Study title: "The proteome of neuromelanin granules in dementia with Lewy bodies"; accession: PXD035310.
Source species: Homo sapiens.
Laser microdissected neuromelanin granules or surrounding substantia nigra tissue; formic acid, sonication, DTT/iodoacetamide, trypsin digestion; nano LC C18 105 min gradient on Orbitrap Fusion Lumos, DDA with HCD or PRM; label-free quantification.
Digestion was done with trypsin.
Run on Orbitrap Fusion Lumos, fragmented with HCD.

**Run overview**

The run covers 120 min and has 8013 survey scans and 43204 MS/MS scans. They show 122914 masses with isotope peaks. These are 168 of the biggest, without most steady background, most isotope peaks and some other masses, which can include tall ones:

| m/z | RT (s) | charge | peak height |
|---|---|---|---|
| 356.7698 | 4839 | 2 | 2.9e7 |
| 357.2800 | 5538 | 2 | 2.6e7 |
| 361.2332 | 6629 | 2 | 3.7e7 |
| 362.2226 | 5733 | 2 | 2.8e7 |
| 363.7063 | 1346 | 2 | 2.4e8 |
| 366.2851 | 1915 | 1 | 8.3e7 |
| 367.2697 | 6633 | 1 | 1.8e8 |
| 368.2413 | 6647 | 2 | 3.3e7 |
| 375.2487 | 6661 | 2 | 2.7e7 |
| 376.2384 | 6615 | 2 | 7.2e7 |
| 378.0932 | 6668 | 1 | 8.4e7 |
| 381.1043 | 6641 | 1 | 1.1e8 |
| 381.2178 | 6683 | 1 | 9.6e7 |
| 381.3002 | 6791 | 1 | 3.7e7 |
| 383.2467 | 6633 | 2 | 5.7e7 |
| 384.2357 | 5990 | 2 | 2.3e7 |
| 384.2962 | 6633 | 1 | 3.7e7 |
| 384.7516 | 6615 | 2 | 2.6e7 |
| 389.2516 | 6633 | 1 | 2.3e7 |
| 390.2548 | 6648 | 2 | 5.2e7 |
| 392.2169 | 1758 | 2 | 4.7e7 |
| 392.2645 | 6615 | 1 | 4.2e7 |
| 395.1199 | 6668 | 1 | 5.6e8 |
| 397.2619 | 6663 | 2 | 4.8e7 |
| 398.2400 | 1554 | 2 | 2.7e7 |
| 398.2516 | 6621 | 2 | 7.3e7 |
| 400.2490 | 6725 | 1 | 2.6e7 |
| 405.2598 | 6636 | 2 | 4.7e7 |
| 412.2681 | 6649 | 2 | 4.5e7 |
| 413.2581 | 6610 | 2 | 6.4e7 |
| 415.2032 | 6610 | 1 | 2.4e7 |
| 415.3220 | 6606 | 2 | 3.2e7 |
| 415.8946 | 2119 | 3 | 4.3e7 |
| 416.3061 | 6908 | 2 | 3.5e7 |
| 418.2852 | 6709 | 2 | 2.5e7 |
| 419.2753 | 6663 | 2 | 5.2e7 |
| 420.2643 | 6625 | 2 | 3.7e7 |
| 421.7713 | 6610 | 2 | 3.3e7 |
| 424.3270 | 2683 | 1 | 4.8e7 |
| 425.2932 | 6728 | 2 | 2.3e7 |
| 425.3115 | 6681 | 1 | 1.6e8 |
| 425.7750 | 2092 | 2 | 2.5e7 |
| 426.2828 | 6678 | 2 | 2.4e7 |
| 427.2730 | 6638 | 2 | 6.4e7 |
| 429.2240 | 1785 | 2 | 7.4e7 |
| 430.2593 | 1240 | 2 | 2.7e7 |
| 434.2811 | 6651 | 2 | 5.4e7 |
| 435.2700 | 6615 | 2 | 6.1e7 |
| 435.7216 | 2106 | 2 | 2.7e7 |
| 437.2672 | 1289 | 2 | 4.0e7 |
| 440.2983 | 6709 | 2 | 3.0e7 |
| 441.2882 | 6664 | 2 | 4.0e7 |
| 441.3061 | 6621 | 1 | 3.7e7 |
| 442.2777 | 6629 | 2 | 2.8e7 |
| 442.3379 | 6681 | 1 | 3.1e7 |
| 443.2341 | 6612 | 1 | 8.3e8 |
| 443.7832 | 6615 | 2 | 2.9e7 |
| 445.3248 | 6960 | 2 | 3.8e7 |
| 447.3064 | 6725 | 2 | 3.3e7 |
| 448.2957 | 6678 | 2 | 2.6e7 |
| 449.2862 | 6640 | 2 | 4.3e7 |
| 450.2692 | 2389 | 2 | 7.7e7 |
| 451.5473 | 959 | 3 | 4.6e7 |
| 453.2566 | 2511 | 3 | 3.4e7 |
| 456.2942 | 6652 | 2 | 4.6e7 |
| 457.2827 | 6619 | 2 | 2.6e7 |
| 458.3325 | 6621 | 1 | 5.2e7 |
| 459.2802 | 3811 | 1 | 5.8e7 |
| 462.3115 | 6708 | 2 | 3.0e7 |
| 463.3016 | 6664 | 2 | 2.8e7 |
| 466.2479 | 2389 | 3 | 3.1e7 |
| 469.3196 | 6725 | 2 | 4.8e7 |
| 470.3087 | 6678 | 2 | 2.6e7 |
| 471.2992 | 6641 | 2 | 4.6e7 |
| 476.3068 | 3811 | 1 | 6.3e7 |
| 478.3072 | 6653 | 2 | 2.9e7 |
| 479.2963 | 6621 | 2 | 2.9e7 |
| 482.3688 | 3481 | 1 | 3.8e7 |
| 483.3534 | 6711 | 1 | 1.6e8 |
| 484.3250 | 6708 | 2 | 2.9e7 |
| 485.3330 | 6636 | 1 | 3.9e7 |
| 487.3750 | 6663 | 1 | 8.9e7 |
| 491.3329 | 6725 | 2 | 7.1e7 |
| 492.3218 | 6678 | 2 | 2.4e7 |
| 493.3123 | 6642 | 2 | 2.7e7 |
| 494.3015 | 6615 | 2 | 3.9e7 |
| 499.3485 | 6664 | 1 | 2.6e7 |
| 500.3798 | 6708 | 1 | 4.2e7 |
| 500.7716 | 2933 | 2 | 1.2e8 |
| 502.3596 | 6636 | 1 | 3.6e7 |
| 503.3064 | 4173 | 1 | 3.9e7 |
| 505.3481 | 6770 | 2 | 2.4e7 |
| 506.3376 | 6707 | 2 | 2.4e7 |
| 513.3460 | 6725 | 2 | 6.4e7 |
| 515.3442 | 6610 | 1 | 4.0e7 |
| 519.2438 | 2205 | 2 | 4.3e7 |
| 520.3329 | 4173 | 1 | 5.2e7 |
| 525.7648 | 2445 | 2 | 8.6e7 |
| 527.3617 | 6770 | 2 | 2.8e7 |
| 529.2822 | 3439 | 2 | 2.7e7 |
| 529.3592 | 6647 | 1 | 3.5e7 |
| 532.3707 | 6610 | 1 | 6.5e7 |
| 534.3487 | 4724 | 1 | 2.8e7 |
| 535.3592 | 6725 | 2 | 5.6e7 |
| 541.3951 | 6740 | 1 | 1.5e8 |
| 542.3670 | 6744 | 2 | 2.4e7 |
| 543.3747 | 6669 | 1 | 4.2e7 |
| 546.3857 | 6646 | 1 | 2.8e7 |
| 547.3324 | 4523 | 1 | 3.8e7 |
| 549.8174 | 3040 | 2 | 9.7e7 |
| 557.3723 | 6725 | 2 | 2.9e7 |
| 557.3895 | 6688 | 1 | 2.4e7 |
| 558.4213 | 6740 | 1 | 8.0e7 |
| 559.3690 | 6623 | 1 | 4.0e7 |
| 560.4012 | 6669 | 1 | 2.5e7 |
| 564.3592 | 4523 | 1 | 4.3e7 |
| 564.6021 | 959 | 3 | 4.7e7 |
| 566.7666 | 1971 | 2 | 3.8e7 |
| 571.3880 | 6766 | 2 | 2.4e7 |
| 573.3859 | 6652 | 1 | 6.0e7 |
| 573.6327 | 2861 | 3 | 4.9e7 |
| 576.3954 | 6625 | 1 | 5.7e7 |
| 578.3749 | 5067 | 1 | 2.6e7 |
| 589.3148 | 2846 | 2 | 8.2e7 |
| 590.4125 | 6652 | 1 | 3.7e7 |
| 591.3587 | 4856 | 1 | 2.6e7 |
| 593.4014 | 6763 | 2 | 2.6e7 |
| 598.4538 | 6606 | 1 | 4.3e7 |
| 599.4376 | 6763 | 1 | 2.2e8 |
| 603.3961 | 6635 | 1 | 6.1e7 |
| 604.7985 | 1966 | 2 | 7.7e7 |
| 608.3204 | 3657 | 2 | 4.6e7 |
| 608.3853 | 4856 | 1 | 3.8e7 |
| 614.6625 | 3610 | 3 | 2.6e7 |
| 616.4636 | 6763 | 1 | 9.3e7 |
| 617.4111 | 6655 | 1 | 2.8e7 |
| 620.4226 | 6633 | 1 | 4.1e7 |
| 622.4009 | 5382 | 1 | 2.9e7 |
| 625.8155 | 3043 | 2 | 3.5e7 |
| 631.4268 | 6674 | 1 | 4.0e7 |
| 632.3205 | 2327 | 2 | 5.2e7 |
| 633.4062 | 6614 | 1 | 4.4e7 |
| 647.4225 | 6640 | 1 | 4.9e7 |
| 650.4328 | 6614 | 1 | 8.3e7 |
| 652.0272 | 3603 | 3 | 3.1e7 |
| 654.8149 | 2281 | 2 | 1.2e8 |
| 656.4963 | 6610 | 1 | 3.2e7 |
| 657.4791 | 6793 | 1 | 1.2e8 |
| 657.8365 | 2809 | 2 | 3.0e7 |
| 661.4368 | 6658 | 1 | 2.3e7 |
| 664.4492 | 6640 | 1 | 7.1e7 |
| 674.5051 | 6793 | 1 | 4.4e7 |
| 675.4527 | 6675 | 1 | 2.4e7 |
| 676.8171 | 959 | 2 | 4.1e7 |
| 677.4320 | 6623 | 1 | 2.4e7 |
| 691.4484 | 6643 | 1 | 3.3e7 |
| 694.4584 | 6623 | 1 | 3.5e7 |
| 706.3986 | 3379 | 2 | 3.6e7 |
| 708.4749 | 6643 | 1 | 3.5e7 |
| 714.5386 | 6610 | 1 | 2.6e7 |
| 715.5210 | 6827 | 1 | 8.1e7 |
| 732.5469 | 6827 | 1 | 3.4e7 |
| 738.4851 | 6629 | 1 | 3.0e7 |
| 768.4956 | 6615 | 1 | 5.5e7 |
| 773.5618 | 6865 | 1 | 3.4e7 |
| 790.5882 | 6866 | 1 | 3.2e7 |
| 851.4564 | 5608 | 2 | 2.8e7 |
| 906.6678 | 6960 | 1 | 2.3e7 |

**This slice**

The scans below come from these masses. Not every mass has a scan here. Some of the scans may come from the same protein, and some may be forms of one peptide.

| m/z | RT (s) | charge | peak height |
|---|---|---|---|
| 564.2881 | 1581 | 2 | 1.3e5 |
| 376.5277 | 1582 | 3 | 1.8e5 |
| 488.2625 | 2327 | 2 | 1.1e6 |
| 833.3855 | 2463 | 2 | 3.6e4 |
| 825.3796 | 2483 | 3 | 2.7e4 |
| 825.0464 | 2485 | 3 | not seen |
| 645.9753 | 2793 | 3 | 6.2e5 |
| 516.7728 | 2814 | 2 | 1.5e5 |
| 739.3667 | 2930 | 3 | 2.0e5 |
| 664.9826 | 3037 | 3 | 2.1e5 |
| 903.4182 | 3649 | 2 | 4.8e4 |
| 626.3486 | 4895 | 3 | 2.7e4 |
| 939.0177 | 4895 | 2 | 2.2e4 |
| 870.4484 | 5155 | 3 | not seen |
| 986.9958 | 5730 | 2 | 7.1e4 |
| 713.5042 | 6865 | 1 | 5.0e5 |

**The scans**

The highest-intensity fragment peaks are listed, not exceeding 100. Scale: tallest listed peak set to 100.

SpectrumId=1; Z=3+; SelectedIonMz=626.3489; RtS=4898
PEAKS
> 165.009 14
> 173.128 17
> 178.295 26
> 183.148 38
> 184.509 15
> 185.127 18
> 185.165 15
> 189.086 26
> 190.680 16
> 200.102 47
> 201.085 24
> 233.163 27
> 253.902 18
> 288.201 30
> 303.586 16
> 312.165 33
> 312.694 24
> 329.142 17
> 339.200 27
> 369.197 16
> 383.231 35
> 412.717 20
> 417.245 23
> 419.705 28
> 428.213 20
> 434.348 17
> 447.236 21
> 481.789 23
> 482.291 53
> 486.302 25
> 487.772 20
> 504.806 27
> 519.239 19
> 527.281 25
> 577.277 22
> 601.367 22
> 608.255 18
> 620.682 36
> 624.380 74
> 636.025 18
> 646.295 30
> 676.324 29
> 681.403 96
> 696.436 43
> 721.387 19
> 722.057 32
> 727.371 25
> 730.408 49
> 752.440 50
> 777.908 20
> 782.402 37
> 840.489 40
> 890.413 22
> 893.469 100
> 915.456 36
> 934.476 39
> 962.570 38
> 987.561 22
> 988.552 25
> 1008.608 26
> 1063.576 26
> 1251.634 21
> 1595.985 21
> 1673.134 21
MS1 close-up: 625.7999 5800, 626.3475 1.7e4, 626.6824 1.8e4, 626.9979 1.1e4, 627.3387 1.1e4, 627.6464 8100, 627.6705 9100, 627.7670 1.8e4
Rank 1: TSPYGGLPAAPLAGPALPAR [0.90]
Labelled peaks: {"189.086": "b2", "312.694": "y6^2", "339.200": "int(GLPA)", "481.789": "y10^2", "624.380": "y6", "676.324": "b7", "681.403": "y7", "752.440": "y8", "915.456": "b10", "962.570": "y10"}
Likely co-fragmented peptide: TRLDC(cam)PFFGSPIPTLR [z=3] - y2 288.201, y4 486.302, b5 646.295, y6 696.436, y8 840.489, b7 890.413, y9 987.561

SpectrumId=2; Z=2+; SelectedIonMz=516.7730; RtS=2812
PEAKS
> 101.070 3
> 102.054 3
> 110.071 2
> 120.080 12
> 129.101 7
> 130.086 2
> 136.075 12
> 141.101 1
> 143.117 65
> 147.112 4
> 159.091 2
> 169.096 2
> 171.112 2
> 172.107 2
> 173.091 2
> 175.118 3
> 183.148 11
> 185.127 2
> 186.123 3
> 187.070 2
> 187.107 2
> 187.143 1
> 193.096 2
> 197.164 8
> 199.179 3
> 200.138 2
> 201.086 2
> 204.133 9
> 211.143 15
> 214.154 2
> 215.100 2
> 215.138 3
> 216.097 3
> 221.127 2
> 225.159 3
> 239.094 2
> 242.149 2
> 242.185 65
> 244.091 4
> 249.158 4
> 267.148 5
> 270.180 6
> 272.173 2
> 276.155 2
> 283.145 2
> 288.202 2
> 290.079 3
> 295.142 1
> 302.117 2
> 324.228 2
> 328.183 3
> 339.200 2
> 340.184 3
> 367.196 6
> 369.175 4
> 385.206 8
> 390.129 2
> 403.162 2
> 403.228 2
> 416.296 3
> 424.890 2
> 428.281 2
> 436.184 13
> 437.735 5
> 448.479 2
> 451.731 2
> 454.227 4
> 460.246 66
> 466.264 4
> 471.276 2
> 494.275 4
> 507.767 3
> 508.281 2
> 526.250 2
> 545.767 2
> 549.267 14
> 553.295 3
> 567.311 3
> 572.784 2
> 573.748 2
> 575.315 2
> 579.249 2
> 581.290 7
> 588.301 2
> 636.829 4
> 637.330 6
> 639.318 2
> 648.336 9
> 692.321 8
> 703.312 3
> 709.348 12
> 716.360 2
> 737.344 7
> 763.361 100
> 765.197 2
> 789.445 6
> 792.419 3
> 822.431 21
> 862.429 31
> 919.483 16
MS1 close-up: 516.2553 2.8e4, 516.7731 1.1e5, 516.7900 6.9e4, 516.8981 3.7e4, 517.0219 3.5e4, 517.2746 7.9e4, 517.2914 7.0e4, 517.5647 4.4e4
Rank 1: (cam)-LVDVIC(cam)EK [0.80] or something else [0.20]
Labelled peaks: {"102.054": "imm(E)", "129.101": "y1-18", "130.086": "y1-17", "143.117": "a1", "147.112": "y1", "171.112": "b1", "187.107": "int(VD-28)", "215.100": "int(VD)", "242.185": "a2", "270.180": "b2", "276.155": "y2", "290.079": "int(C(cam)E)", "328.183": "int(DVI)", "367.196": "b3-18", "385.206": "b3", "403.162": "int(IC(cam)E)", "436.184": "y3", "466.264": "b4-18", "507.767": "precursor-18^2", "549.267": "y4", "648.336": "y5", "763.361": "y6", "862.429": "y7"}

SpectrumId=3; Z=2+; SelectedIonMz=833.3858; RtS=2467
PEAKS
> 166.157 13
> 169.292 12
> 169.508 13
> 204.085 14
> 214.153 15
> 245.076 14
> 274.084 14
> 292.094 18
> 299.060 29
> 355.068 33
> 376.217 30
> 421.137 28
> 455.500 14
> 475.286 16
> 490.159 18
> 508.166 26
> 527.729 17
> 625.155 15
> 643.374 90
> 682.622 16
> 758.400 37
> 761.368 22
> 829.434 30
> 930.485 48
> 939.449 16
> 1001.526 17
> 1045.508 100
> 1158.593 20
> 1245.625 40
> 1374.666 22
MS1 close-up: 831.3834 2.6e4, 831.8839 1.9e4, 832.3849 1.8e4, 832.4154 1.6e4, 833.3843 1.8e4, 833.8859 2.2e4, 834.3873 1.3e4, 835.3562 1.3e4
Rank 1: (cam)-M(ox)SESLDTADPAVTGAK [0.70] or something else [0.30]
Labelled peaks: {"274.084": "b2-18", "292.094": "b2", "376.217": "y4", "421.137": "b3", "475.286": "y5", "490.159": "b4-18", "508.166": "b4", "643.374": "y7", "758.400": "y8", "829.434": "y9", "930.485": "y10", "1045.508": "y11", "1158.593": "y12", "1245.625": "y13", "1374.666": "y14"}

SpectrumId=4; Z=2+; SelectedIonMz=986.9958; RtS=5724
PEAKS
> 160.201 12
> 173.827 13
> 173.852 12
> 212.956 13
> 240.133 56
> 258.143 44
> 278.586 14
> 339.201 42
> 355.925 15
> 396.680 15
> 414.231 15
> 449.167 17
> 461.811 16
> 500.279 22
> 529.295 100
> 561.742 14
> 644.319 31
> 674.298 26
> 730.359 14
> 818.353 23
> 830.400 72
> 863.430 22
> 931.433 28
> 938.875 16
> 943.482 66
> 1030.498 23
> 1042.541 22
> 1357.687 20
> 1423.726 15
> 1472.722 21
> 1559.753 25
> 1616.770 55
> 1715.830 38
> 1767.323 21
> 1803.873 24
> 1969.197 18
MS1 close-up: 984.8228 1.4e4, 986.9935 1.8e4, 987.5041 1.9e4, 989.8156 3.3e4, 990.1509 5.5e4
Rank 1: (cam)-ISVGSDSDLVIWDPDAVK [0.70] or something else [0.30]
Labelled peaks: {"240.133": "b2-18", "258.143": "b2", "339.201": "b3-18", "414.231": "b4", "529.295": "y5", "644.319": "y6", "818.353": "b8", "830.400": "y7", "931.433": "b9", "943.482": "y8", "1030.498": "b10", "1042.541": "y9", "1357.687": "y12", "1472.722": "y13", "1559.753": "y14", "1616.770": "y15", "1715.830": "y16"}

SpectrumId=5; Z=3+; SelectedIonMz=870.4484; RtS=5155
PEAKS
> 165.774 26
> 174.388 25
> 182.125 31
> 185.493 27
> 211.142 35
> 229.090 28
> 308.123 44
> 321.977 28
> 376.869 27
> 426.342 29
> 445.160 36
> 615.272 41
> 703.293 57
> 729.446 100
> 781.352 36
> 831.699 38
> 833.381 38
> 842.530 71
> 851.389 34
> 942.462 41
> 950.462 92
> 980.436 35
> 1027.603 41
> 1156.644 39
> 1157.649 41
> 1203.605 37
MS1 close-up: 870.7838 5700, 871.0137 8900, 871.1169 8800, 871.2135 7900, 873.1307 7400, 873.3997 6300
Rank 1: VQHDLNSGVFNNQENAIIQEIVK [0.90]
Labelled peaks: {"729.446": "y6", "833.381": "b8-18", "842.530": "y7", "851.389": "b8", "950.462": "b9", "1027.603": "y9", "1156.644": "y10", "1157.649": "y10 M+1"}

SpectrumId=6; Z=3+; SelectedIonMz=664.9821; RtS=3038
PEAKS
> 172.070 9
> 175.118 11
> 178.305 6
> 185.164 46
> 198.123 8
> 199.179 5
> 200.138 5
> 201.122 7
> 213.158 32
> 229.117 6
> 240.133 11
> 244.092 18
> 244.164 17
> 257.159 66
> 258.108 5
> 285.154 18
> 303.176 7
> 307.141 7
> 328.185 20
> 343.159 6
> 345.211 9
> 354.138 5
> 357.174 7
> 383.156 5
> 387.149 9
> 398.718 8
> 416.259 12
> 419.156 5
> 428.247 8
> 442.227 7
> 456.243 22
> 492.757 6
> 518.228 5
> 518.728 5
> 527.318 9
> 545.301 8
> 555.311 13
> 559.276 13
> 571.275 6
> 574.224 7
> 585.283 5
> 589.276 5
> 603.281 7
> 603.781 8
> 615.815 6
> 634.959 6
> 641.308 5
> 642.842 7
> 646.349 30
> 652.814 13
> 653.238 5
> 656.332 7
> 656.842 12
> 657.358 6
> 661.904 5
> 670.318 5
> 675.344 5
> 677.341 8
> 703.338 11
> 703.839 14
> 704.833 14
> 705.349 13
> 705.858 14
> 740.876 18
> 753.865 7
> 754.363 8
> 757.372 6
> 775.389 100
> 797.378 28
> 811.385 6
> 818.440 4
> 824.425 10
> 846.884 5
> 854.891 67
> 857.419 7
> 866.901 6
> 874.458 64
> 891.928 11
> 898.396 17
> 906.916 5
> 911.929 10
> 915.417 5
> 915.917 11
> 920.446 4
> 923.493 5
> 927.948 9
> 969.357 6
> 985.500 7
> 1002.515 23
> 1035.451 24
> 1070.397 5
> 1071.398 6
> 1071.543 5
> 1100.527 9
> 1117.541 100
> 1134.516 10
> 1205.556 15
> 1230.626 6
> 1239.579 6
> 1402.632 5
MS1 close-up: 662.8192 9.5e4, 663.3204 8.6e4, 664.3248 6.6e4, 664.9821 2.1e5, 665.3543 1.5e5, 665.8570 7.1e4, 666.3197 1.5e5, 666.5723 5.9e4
Rank 1: (cam)-NLDSTTVAVHGEEIYC(cam)K [0.75] or something else [0.25]
Labelled peaks: {"172.070": "b1", "257.159": "a2", "285.154": "b2", "307.141": "y2", "383.156": "b3-17", "518.228": "y8^2", "518.728": "y8^2 M+1", "603.281": "y10^2", "603.781": "y10^2 M+1", "641.308": "b12^2", "652.814": "y11^2", "703.338": "y12^2", "703.839": "y12^2 M+1", "753.865": "y13^2", "754.363": "y13^2 M+1", "797.378": "y14^2", "854.891": "y15^2", "898.396": "y7", "1035.451": "y8", "1134.516": "y9", "1205.556": "y10"}

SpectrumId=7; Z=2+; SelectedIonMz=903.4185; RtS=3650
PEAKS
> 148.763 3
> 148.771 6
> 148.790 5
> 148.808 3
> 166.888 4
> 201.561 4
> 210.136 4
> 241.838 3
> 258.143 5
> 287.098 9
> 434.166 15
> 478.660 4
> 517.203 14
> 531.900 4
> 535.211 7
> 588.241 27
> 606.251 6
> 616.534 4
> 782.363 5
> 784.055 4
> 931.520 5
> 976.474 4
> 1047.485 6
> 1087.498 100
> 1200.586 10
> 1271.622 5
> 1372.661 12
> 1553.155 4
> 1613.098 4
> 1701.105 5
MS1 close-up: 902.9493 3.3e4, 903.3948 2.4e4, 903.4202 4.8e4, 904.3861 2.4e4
Rank 1: (cam)-DNFTAIPEGTNGVEER [0.40] or something else [0.60]
Labelled peaks: {"287.098": "b2", "434.166": "b3", "517.203": "b4-18", "535.211": "b4", "588.241": "b5-18", "606.251": "b5", "1087.498": "y10", "1200.586": "y11", "1271.622": "y12", "1372.661": "y13"}

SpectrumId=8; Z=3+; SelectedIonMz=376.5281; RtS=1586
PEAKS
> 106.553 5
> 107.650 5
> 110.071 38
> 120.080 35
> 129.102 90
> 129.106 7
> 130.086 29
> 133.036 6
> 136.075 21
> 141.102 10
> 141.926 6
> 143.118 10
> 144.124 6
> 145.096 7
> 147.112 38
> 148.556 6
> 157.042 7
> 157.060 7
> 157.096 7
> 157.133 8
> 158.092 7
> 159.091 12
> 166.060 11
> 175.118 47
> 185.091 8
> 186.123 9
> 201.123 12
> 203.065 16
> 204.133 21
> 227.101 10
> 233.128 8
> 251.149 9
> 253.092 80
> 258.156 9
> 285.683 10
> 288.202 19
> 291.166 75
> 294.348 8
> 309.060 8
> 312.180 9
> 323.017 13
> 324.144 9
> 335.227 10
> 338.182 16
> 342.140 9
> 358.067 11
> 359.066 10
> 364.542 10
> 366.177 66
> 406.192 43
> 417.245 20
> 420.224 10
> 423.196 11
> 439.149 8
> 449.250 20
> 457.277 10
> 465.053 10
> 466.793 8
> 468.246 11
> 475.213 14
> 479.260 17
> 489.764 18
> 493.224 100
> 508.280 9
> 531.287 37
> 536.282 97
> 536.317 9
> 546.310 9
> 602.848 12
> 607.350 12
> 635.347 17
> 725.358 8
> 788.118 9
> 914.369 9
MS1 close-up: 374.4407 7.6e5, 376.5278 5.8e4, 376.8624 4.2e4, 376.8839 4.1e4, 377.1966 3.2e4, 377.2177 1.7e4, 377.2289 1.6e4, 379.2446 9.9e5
Rank 1: DHLLGVSDSGK [0.99]
Labelled peaks: {"110.071": "imm(H)", "129.102": "y1-18", "130.086": "y1-17", "147.112": "y1", "157.096": "int(GV)", "186.123": "y2-18", "203.065": "int(SD)", "204.133": "y2", "251.149": "int(HL)", "253.092": "b2", "291.166": "y3", "338.182": "a3", "366.177": "b3", "406.192": "y4", "475.213": "y5-18", "479.260": "b4", "493.224": "y5", "536.282": "b5", "635.347": "b6"}

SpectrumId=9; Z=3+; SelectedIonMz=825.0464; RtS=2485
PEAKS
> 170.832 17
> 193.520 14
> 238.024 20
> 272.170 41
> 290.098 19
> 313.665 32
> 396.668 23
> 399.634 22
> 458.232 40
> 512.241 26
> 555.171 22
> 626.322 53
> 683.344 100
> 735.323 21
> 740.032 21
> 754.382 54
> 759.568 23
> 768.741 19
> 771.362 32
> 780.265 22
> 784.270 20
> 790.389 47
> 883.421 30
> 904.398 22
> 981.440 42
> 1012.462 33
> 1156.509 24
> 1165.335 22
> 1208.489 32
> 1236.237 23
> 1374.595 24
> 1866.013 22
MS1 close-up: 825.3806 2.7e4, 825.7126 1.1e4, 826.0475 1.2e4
Rank 1: GAASGPAPGPGPAEEAGSEEAGPAGEPR [0.90]
Labelled peaks: {"272.170": "y2", "313.665": "y6^2", "458.232": "y4", "512.241": "b7", "626.322": "y6", "683.344": "y7", "754.382": "y8", "883.421": "y9", "904.398": "y19^2", "981.440": "y21^2", "1012.462": "y10", "1156.509": "y12"}

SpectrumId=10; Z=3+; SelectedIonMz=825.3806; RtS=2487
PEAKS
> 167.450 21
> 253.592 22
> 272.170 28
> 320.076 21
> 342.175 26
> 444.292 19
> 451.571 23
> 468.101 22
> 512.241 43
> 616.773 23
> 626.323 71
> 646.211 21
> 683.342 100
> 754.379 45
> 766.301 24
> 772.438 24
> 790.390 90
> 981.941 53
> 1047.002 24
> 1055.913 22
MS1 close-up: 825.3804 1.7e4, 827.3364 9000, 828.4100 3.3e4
Rank 1: GAASGPAPGPGPAEEAGSEEAGPAGEPR isolated at M+1 [0.60] or something else [0.40]
Labelled peaks: {"272.170": "y2", "342.175": "y7^2", "512.241": "b7", "626.323": "y6", "683.342": "y7", "754.379": "y8"}

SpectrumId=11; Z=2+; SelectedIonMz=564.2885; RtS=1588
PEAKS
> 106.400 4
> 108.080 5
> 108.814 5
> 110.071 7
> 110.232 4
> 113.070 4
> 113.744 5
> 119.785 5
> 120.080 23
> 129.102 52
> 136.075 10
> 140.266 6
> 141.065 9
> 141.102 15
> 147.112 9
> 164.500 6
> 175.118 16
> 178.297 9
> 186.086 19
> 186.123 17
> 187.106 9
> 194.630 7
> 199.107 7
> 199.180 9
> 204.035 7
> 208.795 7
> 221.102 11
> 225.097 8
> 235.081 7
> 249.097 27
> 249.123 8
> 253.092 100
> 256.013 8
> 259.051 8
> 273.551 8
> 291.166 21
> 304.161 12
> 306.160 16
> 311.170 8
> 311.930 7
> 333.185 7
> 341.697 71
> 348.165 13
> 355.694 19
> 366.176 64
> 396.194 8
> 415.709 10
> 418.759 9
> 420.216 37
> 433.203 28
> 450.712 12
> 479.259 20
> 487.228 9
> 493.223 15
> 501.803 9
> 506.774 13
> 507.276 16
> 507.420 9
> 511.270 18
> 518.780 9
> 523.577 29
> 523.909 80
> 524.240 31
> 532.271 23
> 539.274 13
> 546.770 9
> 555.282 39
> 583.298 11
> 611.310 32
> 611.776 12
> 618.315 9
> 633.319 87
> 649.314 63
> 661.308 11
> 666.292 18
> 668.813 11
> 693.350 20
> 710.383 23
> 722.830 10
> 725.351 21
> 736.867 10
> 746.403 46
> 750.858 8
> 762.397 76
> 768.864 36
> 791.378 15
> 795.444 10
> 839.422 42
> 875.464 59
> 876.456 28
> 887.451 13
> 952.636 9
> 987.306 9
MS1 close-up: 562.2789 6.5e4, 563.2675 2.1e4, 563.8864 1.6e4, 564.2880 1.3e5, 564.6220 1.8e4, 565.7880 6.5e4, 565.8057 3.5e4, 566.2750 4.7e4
The same neutral mass as scan 8, in a different charge state and at about the same time. Recurring here: scan 8's b2, b3, b4, y1, y3 and y5.
Rank 1: DHLLGVSDSGK [0.99]
Labelled peaks: {"110.071": "imm(H)", "129.102": "y1-18", "147.112": "y1", "186.123": "y2-18", "187.106": "y2-17", "225.097": "a2", "235.081": "b2-18", "253.092": "b2", "291.166": "y3", "348.165": "b3-18", "366.176": "b3", "479.259": "b4", "493.223": "y5", "506.774": "y10^2", "507.276": "y10^2 M+1", "555.282": "precursor-18^2", "649.314": "y7", "762.397": "y8"}

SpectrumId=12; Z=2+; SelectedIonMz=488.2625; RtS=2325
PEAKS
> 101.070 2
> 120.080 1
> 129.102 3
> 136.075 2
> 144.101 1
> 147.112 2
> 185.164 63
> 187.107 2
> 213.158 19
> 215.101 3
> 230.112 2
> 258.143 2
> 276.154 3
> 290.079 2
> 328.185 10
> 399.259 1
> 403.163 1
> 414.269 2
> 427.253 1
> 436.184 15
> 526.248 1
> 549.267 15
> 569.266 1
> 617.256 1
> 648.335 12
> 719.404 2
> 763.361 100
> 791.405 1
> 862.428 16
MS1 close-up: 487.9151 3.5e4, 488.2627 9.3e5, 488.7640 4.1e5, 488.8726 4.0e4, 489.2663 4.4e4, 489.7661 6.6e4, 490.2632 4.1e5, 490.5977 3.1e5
Rank 1: LVDVIC(cam)EK [0.99]
Labelled peaks: {"129.102": "y1-18", "147.112": "y1", "185.164": "a2", "187.107": "int(VD-28)", "213.158": "b2", "215.101": "int(VD)", "258.143": "y2-18", "276.154": "y2", "290.079": "int(C(cam)E)", "328.185": "b3", "399.259": "a4", "403.163": "int(IC(cam)E)", "427.253": "b4", "436.184": "y3", "549.267": "y4", "648.335": "y5", "763.361": "y6", "862.428": "y7"}

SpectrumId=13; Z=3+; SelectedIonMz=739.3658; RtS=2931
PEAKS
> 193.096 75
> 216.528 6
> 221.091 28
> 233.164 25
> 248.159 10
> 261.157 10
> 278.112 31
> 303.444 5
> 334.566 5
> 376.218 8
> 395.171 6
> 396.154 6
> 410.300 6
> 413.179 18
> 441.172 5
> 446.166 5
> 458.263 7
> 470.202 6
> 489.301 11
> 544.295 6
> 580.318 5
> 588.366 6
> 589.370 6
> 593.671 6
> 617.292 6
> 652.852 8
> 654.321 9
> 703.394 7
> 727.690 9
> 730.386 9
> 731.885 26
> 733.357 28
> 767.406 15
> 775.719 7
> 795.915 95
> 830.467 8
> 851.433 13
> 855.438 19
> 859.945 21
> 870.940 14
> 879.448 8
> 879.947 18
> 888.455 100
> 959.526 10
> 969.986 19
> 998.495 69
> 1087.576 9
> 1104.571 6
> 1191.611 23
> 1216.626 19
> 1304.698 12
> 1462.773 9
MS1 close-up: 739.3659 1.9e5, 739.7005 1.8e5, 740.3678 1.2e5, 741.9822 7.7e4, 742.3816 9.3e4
Rank 1: GYGYGQGAGTLSTDK(cam)GESLGIK [0.35] or GYGYGQGAGTLSTD(cam)KGESLGIK [0.30] or GYGYGQGAGTLSTDKGE(cam)SLGIK [0.10] or something else [0.25]
Too few site-determining ions to place the modification firmly.
Labelled peaks, assuming the first: {"193.096": "a2", "221.091": "b2", "278.112": "b3", "413.179": "a4", "441.172": "b4", "652.852": "y12^2", "703.394": "y7", "731.885": "y14^2", "733.357": "precursor-18^3", "767.406": "y15^2", "795.915": "y16^2", "851.433": "y17-17^2", "859.945": "y17^2", "879.448": "y18-18^2", "879.947": "y18-17^2", "888.455": "y18^2", "969.986": "y19^2", "998.495": "y20^2", "1191.611": "y11", "1304.698": "y12", "1462.773": "y14"}

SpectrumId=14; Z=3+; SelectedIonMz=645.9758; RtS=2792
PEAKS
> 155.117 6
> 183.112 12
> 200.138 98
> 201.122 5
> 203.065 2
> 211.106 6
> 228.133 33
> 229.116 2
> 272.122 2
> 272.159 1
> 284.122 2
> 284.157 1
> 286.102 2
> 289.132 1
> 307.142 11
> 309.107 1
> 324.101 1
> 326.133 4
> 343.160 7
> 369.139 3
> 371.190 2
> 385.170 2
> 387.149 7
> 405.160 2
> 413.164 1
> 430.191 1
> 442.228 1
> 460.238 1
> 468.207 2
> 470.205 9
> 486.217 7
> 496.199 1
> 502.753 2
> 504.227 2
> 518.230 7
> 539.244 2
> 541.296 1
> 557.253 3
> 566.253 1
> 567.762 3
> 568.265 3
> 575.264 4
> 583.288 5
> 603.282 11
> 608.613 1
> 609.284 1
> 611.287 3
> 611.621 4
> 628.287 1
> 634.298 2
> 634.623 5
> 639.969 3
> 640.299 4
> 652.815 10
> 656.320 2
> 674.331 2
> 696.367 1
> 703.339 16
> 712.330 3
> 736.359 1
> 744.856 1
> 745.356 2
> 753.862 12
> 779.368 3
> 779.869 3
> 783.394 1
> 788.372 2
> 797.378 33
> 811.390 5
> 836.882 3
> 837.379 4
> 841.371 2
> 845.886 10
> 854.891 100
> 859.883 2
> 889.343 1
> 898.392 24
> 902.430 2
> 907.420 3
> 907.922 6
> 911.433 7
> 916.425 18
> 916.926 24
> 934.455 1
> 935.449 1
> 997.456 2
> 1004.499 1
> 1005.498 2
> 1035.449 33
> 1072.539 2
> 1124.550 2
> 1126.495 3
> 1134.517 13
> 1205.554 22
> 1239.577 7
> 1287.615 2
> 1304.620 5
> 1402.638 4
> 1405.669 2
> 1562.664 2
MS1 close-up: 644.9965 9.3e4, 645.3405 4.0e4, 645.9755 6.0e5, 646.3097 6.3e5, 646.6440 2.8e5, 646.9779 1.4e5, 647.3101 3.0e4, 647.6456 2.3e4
Rank 1: NLDSTTVAVHGEEIYC(cam)K [0.99]
Labelled peaks: {"183.112": "int(TV-18)", "200.138": "a2", "201.122": "int(TV)", "203.065": "int(DS)", "211.106": "b2-17", "228.133": "b2", "229.116": "int(LD)", "272.159": "int(TVA)", "289.132": "y2-18", "307.142": "y2", "324.101": "int(YC(cam))", "326.133": "b3-17", "343.160": "b3", "405.160": "int(DSTT)", "413.164": "b4-17", "430.191": "b4", "470.205": "y3", "518.230": "y8^2", "567.762": "y9^2", "568.265": "y9^2 M+1", "583.288": "y4", "603.282": "y10^2", "639.969": "precursor-18^3", "640.299": "precursor-17^3", "652.815": "y11^2", "703.339": "y12^2", "712.330": "y5", "744.856": "y13-18^2", "745.356": "y13-17^2", "753.862": "y13^2", "788.372": "y14-18^2", "797.378": "y14^2", "841.371": "y6", "845.886": "y15-18^2", "854.891": "y15^2", "898.392": "y7", "902.430": "y16-18^2", "911.433": "y16^2", "1035.449": "y8", "1134.517": "y9", "1205.554": "y10", "1304.620": "y11", "1405.669": "y12"}

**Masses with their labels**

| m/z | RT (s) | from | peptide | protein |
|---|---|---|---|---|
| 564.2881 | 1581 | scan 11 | DHLLGVSDSGK | GDA |
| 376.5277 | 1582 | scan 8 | DHLLGVSDSGK | GDA |
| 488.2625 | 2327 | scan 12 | LVDVIC(cam)EK | RAB3A (or a close relative) |
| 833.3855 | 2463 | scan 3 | (cam)-M(ox)SESLDTADPAVTGAK (uncertain) | RAB3A, if the peptide is right |
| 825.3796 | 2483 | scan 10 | GAASGPAPGPGPAEEAGSEEAGPAGEPR isolated at M+1 (uncertain) | HCN2, if the peptide is right |
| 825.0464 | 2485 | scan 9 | GAASGPAPGPGPAEEAGSEEAGPAGEPR | HCN2 |
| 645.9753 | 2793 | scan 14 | NLDSTTVAVHGEEIYC(cam)K | CSRP1 |
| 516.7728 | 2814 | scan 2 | (cam)-LVDVIC(cam)EK (uncertain) | RAB3A (or a close relative), if the peptide is right |
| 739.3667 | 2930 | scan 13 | GYGYGQGAGTLSTDK(cam)GESLGIK (only a guess) | CSRP1, if the peptide is right |
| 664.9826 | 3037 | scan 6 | (cam)-NLDSTTVAVHGEEIYC(cam)K (uncertain) | CSRP1, if the peptide is right |
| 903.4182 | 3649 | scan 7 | (cam)-DNFTAIPEGTNGVEER (only a guess) | DPYSL3, if the peptide is right |
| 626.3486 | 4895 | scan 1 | TSPYGGLPAAPLAGPALPAR | HCN2 |
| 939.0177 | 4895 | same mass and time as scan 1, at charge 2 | TSPYGGLPAAPLAGPALPAR | HCN2 |
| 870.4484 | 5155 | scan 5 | VQHDLNSGVFNNQENAIIQEIVK | HCN2 |
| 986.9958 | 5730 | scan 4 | (cam)-ISVGSDSDLVIWDPDAVK (uncertain) | DPYSL3, if the peptide is right |
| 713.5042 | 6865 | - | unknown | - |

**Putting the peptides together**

- Scans 1, 5 and 9: 3 peptides of Potassium/sodium hyperpolarization-activated cyclic nucleotide-gated channel 2 (HCN2, Q9UL51). These scans cover residues 129-156, 674-696 and 792-811 of its 889 residues. Scan 10 may belong here too.